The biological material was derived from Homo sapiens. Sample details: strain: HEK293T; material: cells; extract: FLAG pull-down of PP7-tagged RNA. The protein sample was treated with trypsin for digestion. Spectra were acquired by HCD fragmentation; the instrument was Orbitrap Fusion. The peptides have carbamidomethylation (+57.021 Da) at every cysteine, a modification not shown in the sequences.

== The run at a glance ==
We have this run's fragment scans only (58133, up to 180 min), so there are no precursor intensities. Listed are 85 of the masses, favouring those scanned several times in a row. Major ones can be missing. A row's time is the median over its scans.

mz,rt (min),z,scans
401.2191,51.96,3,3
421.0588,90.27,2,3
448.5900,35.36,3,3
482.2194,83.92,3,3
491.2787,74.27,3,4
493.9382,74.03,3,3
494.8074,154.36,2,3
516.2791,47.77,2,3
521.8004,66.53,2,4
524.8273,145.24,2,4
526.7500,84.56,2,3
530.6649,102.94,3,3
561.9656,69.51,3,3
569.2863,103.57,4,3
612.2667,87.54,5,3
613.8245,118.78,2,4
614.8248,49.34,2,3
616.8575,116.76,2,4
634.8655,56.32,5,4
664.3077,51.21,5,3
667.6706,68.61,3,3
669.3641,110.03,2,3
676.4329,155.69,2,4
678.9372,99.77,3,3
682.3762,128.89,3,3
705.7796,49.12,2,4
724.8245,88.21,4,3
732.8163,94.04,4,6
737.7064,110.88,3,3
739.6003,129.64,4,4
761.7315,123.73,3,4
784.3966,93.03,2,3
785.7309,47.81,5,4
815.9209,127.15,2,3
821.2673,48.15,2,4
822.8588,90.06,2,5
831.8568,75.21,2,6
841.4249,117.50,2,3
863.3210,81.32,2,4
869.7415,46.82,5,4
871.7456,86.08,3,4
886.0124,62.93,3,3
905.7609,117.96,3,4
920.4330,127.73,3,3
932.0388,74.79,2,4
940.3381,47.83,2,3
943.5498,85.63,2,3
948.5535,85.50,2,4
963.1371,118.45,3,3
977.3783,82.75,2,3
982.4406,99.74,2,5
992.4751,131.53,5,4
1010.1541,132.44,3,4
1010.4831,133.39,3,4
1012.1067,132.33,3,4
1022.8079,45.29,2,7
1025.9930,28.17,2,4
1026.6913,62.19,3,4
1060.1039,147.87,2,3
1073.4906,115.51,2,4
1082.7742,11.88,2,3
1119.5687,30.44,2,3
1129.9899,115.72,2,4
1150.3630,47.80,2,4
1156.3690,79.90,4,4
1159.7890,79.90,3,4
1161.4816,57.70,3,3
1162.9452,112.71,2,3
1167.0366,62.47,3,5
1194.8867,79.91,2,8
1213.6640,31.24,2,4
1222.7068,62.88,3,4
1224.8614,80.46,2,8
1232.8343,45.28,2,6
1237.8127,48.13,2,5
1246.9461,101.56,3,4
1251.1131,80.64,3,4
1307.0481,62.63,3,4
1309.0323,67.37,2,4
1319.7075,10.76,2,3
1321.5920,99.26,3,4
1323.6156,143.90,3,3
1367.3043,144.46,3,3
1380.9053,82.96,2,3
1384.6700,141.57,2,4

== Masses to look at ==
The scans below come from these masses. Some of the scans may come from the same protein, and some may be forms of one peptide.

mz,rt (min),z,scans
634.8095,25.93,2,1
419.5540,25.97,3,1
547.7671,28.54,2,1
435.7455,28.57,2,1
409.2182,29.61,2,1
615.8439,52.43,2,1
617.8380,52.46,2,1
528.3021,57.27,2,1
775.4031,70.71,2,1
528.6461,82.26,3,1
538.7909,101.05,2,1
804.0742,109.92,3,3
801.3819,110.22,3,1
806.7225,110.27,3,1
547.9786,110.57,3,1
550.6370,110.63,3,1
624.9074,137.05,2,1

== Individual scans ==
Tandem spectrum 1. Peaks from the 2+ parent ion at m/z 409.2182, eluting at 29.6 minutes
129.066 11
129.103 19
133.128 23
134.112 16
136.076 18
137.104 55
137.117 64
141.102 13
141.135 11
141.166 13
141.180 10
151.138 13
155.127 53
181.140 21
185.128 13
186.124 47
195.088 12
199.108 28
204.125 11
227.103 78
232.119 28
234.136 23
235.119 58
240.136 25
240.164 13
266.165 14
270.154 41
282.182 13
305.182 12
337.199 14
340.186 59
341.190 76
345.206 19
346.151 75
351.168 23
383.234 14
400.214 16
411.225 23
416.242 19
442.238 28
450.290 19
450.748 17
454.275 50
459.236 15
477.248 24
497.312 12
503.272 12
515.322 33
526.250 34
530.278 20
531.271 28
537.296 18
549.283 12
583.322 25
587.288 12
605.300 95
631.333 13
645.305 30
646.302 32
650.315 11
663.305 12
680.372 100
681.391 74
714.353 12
Suggested sequence: HPELADK[+8.0142]
Reliability: 99%
Protein: Small ribosomal subunit protein eS10 (RPS10, P46783) (or a close relative)
Interpreted peaks:
155.127	y1
270.154	y2
341.190	y3
454.275	y4
583.322	y5
680.372	y6
235.119	b2
477.248	b4
663.305	b6
137.117	y1-H2O
346.151	b3-H2O
459.236	b4-H2O
530.278	b5-H2O
645.305	b6-H2O
400.214	precursor-H2O(2+)
340.186	PEL internal
411.225	PELA internal
526.250	PELAD internal

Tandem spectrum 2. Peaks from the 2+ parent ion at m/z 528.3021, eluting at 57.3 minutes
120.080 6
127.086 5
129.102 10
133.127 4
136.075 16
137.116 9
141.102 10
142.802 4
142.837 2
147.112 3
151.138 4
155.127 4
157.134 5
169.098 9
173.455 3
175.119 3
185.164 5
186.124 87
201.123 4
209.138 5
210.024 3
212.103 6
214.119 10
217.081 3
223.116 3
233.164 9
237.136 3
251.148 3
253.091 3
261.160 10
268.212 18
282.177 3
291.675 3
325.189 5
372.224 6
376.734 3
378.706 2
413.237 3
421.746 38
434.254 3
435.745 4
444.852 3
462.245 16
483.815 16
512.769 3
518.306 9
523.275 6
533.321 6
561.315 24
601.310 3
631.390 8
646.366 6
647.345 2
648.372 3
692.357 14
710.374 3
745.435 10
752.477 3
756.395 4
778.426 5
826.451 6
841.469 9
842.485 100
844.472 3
Suggested sequence: NVPNLHVMK[+4.0251]
Reliability: 99%
Protein: Small ribosomal subunit protein eS10 (RPS10, P46783) (or a close relative)
Interpreted peaks:
151.138	y1
282.177	y2
518.306	y4
631.390	y5
745.435	y6
842.485	y7
421.746	y7(2+)
214.119	b2
133.127	y1-H2O
413.237	y7-NH3(2+)
186.124	a2
209.138	HV-CO internal
212.103	PN internal
237.136	HV internal
251.148	LH internal
325.189	PNL internal
462.245	PNLH internal
561.315	PNLHV internal
692.357	PNLHVM internal

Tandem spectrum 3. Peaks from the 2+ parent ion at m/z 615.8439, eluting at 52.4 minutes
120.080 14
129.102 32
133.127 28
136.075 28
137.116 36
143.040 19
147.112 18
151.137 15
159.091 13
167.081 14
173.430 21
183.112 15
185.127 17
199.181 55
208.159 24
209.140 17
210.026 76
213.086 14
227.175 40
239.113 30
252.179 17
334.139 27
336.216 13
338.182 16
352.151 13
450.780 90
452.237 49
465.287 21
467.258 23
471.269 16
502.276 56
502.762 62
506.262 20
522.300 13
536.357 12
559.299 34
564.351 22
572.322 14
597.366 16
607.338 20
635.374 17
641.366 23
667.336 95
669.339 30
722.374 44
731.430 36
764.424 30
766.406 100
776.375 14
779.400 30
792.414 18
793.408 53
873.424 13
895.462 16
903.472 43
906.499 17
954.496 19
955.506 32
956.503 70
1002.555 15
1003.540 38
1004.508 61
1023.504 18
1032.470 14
Suggested sequence: ILTHVAEMQGK[+4.0251]
Reliability: 99%
Protein: SUN domain-containing protein 2 (SUN2, Q9UH99)
Interpreted peaks:
151.137	y1
208.159	y2
336.216	y3
467.258	y4
667.336	y6
766.406	y7
903.472	y8
452.237	y8(2+)
1004.508	y9
502.762	y9(2+)
559.299	y10(2+)
227.175	b2
465.287	b4
564.351	b5
764.424	b7
895.462	b8
133.127	y1-H2O
199.181	a2
536.357	a5
607.338	precursor-NH3(2+)
338.182	THV internal

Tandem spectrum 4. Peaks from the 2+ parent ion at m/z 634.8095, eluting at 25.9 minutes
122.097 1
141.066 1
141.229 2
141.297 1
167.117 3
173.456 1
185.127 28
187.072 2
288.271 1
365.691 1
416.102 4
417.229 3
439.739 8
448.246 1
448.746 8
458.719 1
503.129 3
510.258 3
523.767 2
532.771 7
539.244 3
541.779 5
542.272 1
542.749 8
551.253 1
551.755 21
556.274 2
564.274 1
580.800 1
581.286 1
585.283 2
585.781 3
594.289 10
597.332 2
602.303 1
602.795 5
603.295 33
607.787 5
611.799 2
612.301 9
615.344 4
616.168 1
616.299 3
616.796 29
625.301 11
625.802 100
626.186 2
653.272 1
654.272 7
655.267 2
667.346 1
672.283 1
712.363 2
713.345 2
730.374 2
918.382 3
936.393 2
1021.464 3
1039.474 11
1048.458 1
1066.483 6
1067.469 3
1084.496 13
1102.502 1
Suggested sequence: GEADR[+10.0083]DTYR[+10.0083]R[+10.0083]
Reliability: 99%
Protein: Small ribosomal subunit protein eS10 (RPS10, P46783)
Interpreted peaks:
185.127	y1
615.344	y4
730.374	y5
365.691	y5(2+)
448.746	y6(2+)
541.779	y8(2+)
187.072	b2
539.244	b5
654.272	b6
918.382	b8
1084.496	b9
542.749	b9(2+)
167.117	y1-H2O
597.332	y4-H2O
712.363	y5-H2O
713.345	y5-NH3
439.739	y6-H2O(2+)
532.771	y8-H2O(2+)
1066.483	b9-H2O
1067.469	b9-NH3
625.802	precursor-H2O(2+)

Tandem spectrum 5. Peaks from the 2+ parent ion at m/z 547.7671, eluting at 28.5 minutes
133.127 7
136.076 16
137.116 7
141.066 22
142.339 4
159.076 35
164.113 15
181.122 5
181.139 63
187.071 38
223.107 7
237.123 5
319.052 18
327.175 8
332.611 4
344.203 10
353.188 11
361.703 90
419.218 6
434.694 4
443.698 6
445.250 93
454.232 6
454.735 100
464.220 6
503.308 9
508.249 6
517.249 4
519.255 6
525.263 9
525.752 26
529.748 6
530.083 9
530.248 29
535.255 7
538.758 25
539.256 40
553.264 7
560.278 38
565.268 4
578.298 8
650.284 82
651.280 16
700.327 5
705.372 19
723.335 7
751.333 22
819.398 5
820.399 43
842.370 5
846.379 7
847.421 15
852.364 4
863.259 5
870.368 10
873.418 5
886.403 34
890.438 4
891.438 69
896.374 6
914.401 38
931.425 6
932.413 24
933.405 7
Compared with scan 4, this peptide measures about 174.08 Da lighter. Recurring here: scan 4's b2. Moved by the same mass, divided by the ion's charge: scan 4's y6(2+) to 361.703 (y5(2+) here), y8(2+) to 454.735 (y7(2+) here).
Suggested sequence: GEADR[+6.0201]DTYR[+6.0201]
Reliability: 99%
Protein: Small ribosomal subunit protein eS10 (RPS10, P46783)
Interpreted peaks:
181.139	y1
344.203	y2
445.250	y3
560.278	y4
361.703	y5(2+)
419.218	y6(2+)
454.735	y7(2+)
519.255	y8(2+)
187.071	b2
535.255	b5
650.284	b6
751.333	b7
914.401	b8
164.113	y1-NH3
327.175	y2-NH3
705.372	y5-NH3
353.188	y5-NH3(2+)
820.399	y6-NH3
891.438	y7-NH3
517.249	b5-H2O
159.076	a2
723.335	a7
886.403	a8
538.758	precursor-H2O(2+)
539.256	precursor-NH3(2+)
464.220	ADR[+6.0201]D internal
136.076	imm(Y)

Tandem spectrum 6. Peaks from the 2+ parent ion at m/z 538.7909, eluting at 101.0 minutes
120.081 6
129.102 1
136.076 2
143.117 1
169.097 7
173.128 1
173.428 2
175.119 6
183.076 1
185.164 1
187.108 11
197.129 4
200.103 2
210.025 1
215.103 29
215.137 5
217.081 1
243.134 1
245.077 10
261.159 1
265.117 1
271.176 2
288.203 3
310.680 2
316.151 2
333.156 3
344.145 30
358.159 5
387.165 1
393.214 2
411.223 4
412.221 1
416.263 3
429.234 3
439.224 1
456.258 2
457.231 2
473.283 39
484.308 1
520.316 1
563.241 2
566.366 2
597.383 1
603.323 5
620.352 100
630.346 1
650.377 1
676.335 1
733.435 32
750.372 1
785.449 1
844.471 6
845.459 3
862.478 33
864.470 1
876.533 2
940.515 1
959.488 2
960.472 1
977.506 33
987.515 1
Suggested sequence: VDEIFGQLR
Reliability: 99%
Protein: H/ACA ribonucleoprotein complex subunit 1 (GAR1, Q9NY12)
Interpreted peaks:
175.119	y1
288.203	y2
416.263	y3
473.283	y4
620.352	y5
310.680	y5(2+)
733.435	y6
862.478	y7
977.506	y8
215.103	b2
344.145	b3
457.231	b4
271.176	y2-NH3
456.258	y4-NH3
603.323	y5-NH3
844.471	y7-H2O
845.459	y7-NH3
959.488	y8-H2O
960.472	y8-NH3
187.108	a2
316.151	a3
429.234	a4
215.137	EI-CO internal
217.081	DE-CO internal
243.134	EI internal
245.077	DE internal
261.159	IF internal
333.156	FGQ internal
358.159	DEI internal
120.081	imm(F)

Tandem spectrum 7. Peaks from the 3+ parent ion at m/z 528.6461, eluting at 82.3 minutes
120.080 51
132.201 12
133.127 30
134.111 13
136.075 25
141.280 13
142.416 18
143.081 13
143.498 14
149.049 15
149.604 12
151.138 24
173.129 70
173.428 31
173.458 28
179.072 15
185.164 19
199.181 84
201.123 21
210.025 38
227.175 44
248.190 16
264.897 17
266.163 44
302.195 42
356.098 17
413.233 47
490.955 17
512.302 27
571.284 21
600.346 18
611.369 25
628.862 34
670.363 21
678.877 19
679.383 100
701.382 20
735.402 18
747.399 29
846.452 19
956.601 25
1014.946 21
Suggested sequence: ILTGGADK[+4.0251]NVVVFDK[+4.0251]
Reliability: 99%
Protein: Pre-mRNA-processing factor 19 (PRPF19, Q9UMS4)
Interpreted peaks:
151.138	y1
266.163	y2
413.233	y3
512.302	y4
611.369	y5
956.601	y8
600.346	y11(2+)
628.862	y12(2+)
679.383	y13(2+)
490.955	y14(3+)
227.175	b2
133.127	y1-H2O
134.111	y1-NH3
199.181	a2
120.080	imm(F)

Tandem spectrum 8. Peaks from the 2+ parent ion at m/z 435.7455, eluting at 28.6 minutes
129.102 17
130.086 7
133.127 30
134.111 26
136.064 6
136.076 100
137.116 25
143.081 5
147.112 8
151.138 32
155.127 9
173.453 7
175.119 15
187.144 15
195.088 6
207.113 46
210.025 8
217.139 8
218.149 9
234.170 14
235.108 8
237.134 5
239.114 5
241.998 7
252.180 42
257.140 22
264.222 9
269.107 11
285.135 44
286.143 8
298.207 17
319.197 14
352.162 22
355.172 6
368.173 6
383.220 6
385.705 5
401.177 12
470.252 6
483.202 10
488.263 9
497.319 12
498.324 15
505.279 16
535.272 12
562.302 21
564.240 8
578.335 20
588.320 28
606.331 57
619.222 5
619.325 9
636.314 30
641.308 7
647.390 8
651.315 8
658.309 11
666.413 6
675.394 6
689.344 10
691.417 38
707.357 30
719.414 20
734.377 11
Suggested sequence: K[+8.0142]DVHMPK[+8.0142]
Reliability: 40%
Protein: Small ribosomal subunit protein eS10 (RPS10, P46783) (or a close relative), if the peptide is right
Interpreted peaks:
155.127	y1
252.180	y2
383.220	y3
734.377	y6
488.263	b4
137.116	y1-H2O
234.170	y2-H2O
470.252	b4-H2O

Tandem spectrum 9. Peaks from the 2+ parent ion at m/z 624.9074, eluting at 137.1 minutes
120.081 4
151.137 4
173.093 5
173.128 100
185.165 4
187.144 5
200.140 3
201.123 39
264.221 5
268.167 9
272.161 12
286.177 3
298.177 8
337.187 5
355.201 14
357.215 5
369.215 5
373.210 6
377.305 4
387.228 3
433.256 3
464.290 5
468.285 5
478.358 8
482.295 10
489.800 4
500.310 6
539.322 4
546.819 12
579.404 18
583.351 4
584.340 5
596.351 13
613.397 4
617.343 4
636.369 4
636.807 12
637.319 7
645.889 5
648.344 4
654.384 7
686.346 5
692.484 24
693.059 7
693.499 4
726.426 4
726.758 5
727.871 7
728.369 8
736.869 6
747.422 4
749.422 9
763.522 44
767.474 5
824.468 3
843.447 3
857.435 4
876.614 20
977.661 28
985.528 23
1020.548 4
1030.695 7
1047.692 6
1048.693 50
Suggested sequence: SIATLAITTLLK[+4.0251]
Reliability: 99%
Protein: Coatomer subunit gamma-1 (COPG1, Q9Y678) (or a close relative)
Interpreted peaks:
151.137	y1
264.221	y2
377.305	y3
478.358	y4
579.404	y5
692.484	y6
763.522	y7
876.614	y8
977.661	y9
1048.693	y10
201.123	b2
272.161	b3
373.210	b4
1030.695	y10-H2O
355.201	b4-H2O
468.285	b5-H2O
539.322	b6-H2O
173.128	a2
173.093	AT internal
268.167	IAT-H2O internal
286.177	IAT internal
357.215	ATLA internal

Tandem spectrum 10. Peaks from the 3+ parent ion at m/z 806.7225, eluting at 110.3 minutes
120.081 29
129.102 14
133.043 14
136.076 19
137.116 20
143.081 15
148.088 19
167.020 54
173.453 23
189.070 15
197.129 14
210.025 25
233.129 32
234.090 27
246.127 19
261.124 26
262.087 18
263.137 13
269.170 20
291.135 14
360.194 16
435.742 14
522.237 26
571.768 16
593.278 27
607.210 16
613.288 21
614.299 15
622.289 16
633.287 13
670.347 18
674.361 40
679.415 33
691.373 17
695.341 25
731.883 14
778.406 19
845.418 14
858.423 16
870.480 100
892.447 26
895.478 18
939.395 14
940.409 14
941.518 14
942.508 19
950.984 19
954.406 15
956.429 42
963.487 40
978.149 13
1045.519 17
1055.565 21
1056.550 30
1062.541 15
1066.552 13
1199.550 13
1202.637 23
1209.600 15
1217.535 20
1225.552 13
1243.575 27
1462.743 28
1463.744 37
Suggested sequence: CTTDENK[+8.0142]VPYFNAPVYLENK[+8.0142]
Reliability: 90%
Protein: H/ACA ribonucleoprotein complex subunit 1 (GAR1, Q9NY12)
Interpreted peaks:
269.170	y2
674.361	y5
870.480	y7
435.742	y7(2+)
941.518	y8
1055.565	y9
1202.637	y10
1462.743	y12
731.883	y12(2+)
262.087	b2
607.210	b5
956.429	b8
137.116	y1-H2O
939.395	b8-NH3
133.043	a1
234.090	a2
360.194	VPY internal
522.237	PYFN internal
593.278	PYFNA internal
120.081	imm(F)
136.076	imm(Y)
1463.744	y12 M+1

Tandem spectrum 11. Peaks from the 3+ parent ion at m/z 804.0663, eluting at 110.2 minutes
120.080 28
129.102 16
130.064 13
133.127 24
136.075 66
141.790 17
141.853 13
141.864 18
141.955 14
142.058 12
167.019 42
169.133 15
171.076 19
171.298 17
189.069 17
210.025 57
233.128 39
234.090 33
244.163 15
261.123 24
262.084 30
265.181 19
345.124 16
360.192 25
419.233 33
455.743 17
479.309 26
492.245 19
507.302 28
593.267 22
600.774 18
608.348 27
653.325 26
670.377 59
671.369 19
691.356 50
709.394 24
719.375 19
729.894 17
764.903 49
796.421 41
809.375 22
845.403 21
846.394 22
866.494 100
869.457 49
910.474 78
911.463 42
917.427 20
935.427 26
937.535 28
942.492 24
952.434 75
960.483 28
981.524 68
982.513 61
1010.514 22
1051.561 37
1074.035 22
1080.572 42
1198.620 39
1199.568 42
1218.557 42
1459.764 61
Suggested sequence: CTTDENK[+4.0251]VPYFNAPVYLENK[+4.0251]
Reliability: 90%
Protein: H/ACA ribonucleoprotein complex subunit 1 (GAR1, Q9NY12)
Interpreted peaks:
265.181	y2
507.302	y4
670.377	y5
866.494	y7
937.535	y8
1051.561	y9
1198.620	y10
729.894	y12(2+)
262.084	b2
952.434	b8
133.127	y1-H2O
345.124	b3-H2O
234.090	a2
360.192	VPY internal
120.080	imm(F)
136.075	imm(Y)

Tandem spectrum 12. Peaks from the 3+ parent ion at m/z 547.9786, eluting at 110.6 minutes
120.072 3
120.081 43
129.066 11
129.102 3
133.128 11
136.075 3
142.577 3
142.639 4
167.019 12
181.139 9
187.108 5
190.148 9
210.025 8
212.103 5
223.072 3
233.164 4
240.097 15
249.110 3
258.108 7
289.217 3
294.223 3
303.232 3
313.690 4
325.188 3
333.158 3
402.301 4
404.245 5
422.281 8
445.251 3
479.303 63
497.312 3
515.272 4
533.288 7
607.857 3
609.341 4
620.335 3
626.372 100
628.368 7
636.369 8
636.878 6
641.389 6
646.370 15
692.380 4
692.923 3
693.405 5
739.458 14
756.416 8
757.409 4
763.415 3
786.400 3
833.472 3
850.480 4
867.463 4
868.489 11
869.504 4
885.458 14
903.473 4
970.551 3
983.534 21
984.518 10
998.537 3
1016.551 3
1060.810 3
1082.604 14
Suggested sequence: EQIGK[+4.0251]VDEIFGQLR[+6.0201]
Reliability: 99%
Protein: H/ACA ribonucleoprotein complex subunit 1 (GAR1, Q9NY12)
Interpreted peaks:
181.139	y1
294.223	y2
422.281	y3
479.303	y4
626.372	y5
313.690	y5(2+)
739.458	y6
868.489	y7
983.534	y8
1082.604	y9
607.857	y10(2+)
636.369	y11(2+)
692.923	y12(2+)
258.108	b2
903.473	b8
1016.551	b9
609.341	y5-NH3
850.480	y7-H2O
533.288	y9-NH3(2+)
240.097	b2-H2O
641.389	b6-H2O
756.416	b7-H2O
757.409	b7-NH3
885.458	b8-H2O
998.537	b9-H2O
190.148	GK[+4.0251] internal
289.217	GK[+4.0251]V internal
303.232	IGK[+4.0251] internal
333.158	FGQ internal
402.301	IGK[+4.0251]V internal
404.245	GK[+4.0251]VD internal
120.081	imm(F)

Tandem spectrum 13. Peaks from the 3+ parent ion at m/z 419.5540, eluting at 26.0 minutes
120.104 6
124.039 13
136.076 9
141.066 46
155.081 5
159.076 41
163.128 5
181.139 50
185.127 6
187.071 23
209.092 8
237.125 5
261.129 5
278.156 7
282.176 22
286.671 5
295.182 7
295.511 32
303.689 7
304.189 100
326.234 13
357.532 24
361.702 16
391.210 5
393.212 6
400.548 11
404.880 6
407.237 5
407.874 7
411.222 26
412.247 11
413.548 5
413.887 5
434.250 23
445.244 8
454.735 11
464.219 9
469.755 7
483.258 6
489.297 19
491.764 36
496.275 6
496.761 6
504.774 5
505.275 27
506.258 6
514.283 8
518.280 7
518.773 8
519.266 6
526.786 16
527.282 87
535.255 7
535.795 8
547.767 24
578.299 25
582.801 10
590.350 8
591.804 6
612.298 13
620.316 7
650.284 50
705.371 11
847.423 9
Against scan 5, the neutral mass is about 162.12 Da heavier. The peaks in common include scan 5's b2, b5, b6 and y1. Shifted by that mass, divided by the ion's charge: that scan's y7(2+) to 535.795 (y8(2+) here).
Suggested sequence: GEADR[+6.0201]DTYR[+6.0201]R[+6.0201]
Reliability: 55%
Protein: Small ribosomal subunit protein eS10 (RPS10, P46783), if the peptide is right
Interpreted peaks:
181.139	y1
304.189	y4(2+)
361.702	y5(2+)
535.795	y8(2+)
357.532	y8(3+)
400.548	y9(3+)
187.071	b2
535.255	b5
650.284	b6
163.128	y1-H2O
326.234	y2-NH3
489.297	y3-NH3
590.350	y4-NH3
295.182	y4-H2O(2+)
705.371	y5-NH3
434.250	y6-NH3(2+)
491.764	y7-NH3(2+)
526.786	y8-H2O(2+)
527.282	y8-NH3(2+)
591.804	y9-NH3(2+)
159.076	a2
413.548	precursor-H2O(3+)
278.156	DR[+6.0201] internal
464.219	ADR[+6.0201]D internal
136.076	imm(Y)

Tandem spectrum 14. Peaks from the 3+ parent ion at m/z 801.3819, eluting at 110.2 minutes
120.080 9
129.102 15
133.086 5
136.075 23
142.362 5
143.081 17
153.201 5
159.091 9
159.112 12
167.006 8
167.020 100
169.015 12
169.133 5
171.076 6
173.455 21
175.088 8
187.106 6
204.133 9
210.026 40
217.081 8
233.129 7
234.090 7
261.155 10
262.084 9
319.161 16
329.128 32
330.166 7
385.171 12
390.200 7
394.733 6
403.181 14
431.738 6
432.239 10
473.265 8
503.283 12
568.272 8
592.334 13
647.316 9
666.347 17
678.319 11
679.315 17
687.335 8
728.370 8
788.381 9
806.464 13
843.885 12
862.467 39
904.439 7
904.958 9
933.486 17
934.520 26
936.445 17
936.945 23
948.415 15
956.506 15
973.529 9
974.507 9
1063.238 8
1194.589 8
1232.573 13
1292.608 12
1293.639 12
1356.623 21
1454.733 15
Suggested sequence: CTTDENKVPYFNAPVYLENK
Reliability: 90%
Protein: H/ACA ribonucleoprotein complex subunit 1 (GAR1, Q9NY12)
Interpreted peaks:
261.155	y2
390.200	y3
503.283	y4
666.347	y5
862.467	y7
431.738	y7(2+)
1454.733	y12
262.084	b2
948.415	b8
129.102	y1-H2O
234.090	a2
120.080	imm(F)
136.075	imm(Y)

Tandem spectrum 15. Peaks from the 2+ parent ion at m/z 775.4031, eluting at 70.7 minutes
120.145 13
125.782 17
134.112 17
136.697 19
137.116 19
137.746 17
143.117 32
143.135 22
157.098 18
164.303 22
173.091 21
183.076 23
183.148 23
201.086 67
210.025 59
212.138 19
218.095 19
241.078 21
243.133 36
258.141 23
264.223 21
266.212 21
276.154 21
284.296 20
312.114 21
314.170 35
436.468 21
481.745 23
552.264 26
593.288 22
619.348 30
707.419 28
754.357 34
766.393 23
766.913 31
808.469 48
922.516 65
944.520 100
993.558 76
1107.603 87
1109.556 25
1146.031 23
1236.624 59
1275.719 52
Suggested sequence: EALENANTNTEVLK[+4.0251]
Reliability: 99%
Protein: Charged multivesicular body protein 4b (CHMP4B, Q9H444)
Interpreted peaks:
264.223	y2
707.419	y6
808.469	y7
922.516	y8
993.558	y9
1107.603	y10
1236.624	y11
201.086	b2
314.170	b3
134.112	y1-NH3
183.076	b2-H2O
173.091	a2
766.393	precursor-H2O(2+)
243.133	LE internal

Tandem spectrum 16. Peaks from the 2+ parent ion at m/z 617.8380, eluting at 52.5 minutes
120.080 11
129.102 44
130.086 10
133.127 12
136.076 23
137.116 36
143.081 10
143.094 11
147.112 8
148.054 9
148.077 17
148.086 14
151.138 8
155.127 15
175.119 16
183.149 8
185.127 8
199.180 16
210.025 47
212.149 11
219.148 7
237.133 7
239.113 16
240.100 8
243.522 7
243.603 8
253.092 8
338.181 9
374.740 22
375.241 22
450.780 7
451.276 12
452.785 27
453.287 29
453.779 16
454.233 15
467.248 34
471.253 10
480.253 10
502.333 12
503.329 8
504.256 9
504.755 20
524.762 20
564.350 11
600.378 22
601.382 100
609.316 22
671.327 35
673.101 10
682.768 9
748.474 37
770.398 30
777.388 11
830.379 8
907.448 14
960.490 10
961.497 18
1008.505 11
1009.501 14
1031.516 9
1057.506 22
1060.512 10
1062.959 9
Compared with scan 3, this peptide measures about 3.99 Da heavier. Shared peaks include scan 3's b5. Shifted by that mass: that scan's y1 to 155.127, y2 to 212.149, y4 to 471.253, y6 to 671.327, y7 to 770.398.
Suggested sequence: ILTHVAEMQGK[+8.0142]
Reliability: 99%
Protein: SUN domain-containing protein 2 (SUN2, Q9UH99)
Interpreted peaks:
155.127	y1
212.149	y2
471.253	y4
671.327	y6
770.398	y7
907.448	y8
454.233	y8(2+)
1008.505	y9
504.755	y9(2+)
564.350	b5
137.116	y1-H2O
199.180	a2
1009.501	y9 M+1

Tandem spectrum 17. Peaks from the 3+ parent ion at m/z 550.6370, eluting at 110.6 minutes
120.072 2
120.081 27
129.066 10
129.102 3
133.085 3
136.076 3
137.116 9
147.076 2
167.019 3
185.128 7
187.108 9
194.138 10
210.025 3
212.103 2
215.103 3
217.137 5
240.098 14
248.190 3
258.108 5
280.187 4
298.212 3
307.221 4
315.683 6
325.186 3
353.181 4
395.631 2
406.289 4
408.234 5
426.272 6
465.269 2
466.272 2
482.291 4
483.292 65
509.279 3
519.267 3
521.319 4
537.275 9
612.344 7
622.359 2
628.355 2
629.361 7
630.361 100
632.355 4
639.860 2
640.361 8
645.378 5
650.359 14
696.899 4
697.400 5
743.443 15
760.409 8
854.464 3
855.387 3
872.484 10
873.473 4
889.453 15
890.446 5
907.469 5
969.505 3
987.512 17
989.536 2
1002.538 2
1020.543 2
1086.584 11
Compared with scan 12, the neutral mass is about 7.98 Da heavier. The peaks in common include scan 12's b2. Moved by the same mass, divided by the ion's charge: scan 12's y11(2+) to 640.361, y12(2+) to 696.899.
Suggested sequence: EQIGK[+8.0142]VDEIFGQLR[+10.0083]
Reliability: 99%
Protein: H/ACA ribonucleoprotein complex subunit 1 (GAR1, Q9NY12)
Interpreted peaks:
185.128	y1
298.212	y2
426.272	y3
483.292	y4
630.361	y5
315.683	y5(2+)
743.443	y6
872.484	y7
987.512	y8
1086.584	y9
640.361	y11(2+)
696.899	y12(2+)
258.108	b2
907.469	b8
1020.543	b9
466.272	y4-NH3
854.464	y7-H2O
969.505	y8-H2O
240.098	b2-H2O
353.181	b3-H2O
645.378	b6-H2O
760.409	b7-H2O
889.453	b8-H2O
890.446	b8-NH3
1002.538	b9-H2O
187.108	VD-CO internal
194.138	GK[+8.0142] internal
215.103	VD internal
307.221	IGK[+8.0142] internal
406.289	IGK[+8.0142]V internal
408.234	GK[+8.0142]VD internal
120.081	imm(F)
697.400	y12(2+) M+1

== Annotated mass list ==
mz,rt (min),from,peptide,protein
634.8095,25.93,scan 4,GEADR[+10.0083]DTYR[+10.0083]R[+10.0083],RPS10
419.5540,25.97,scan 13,GEADR[+6.0201]DTYR[+6.0201]R[+6.0201] (uncertain),"RPS10, if the peptide is right"
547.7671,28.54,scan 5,GEADR[+6.0201]DTYR[+6.0201],RPS10
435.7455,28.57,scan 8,K[+8.0142]DVHMPK[+8.0142] (only a guess),"RPS10 (or a close relative), if the peptide is right"
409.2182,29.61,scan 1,HPELADK[+8.0142],RPS10 (or a close relative)
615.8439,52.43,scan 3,ILTHVAEMQGK[+4.0251],SUN2
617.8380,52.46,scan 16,ILTHVAEMQGK[+8.0142],SUN2
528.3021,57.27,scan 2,NVPNLHVMK[+4.0251],RPS10 (or a close relative)
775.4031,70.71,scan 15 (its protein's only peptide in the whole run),EALENANTNTEVLK[+4.0251],CHMP4B (rests on one peptide)
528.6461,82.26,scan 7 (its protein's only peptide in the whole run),ILTGGADK[+4.0251]NVVVFDK[+4.0251],PRPF19 (rests on one peptide)
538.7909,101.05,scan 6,VDEIFGQLR,GAR1
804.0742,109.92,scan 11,CTTDENK[+4.0251]VPYFNAPVYLENK[+4.0251],GAR1
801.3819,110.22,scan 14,CTTDENKVPYFNAPVYLENK,GAR1
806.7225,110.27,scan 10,CTTDENK[+8.0142]VPYFNAPVYLENK[+8.0142],GAR1
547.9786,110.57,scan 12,EQIGK[+4.0251]VDEIFGQLR[+6.0201],GAR1
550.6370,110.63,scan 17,EQIGK[+8.0142]VDEIFGQLR[+10.0083],GAR1
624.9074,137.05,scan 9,SIATLAITTLLK[+4.0251],COPG1 (or a close relative)

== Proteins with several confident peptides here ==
- Scans 1, 2, 4 and 5: 4 peptides of Small ribosomal subunit protein eS10 (RPS10, P46783). These scans cover residues 32-47 and 120-129 of its 165 residues. 2 of the peptides could also come from a close relative. Scans 8 and 13 may belong here too.
- Scans 6, 10, 11, 12, 14 and 17: 3 peptides of H/ACA ribonucleoprotein complex subunit 1 (GAR1, Q9NY12). These scans cover residues 88-121 of its 217 residues.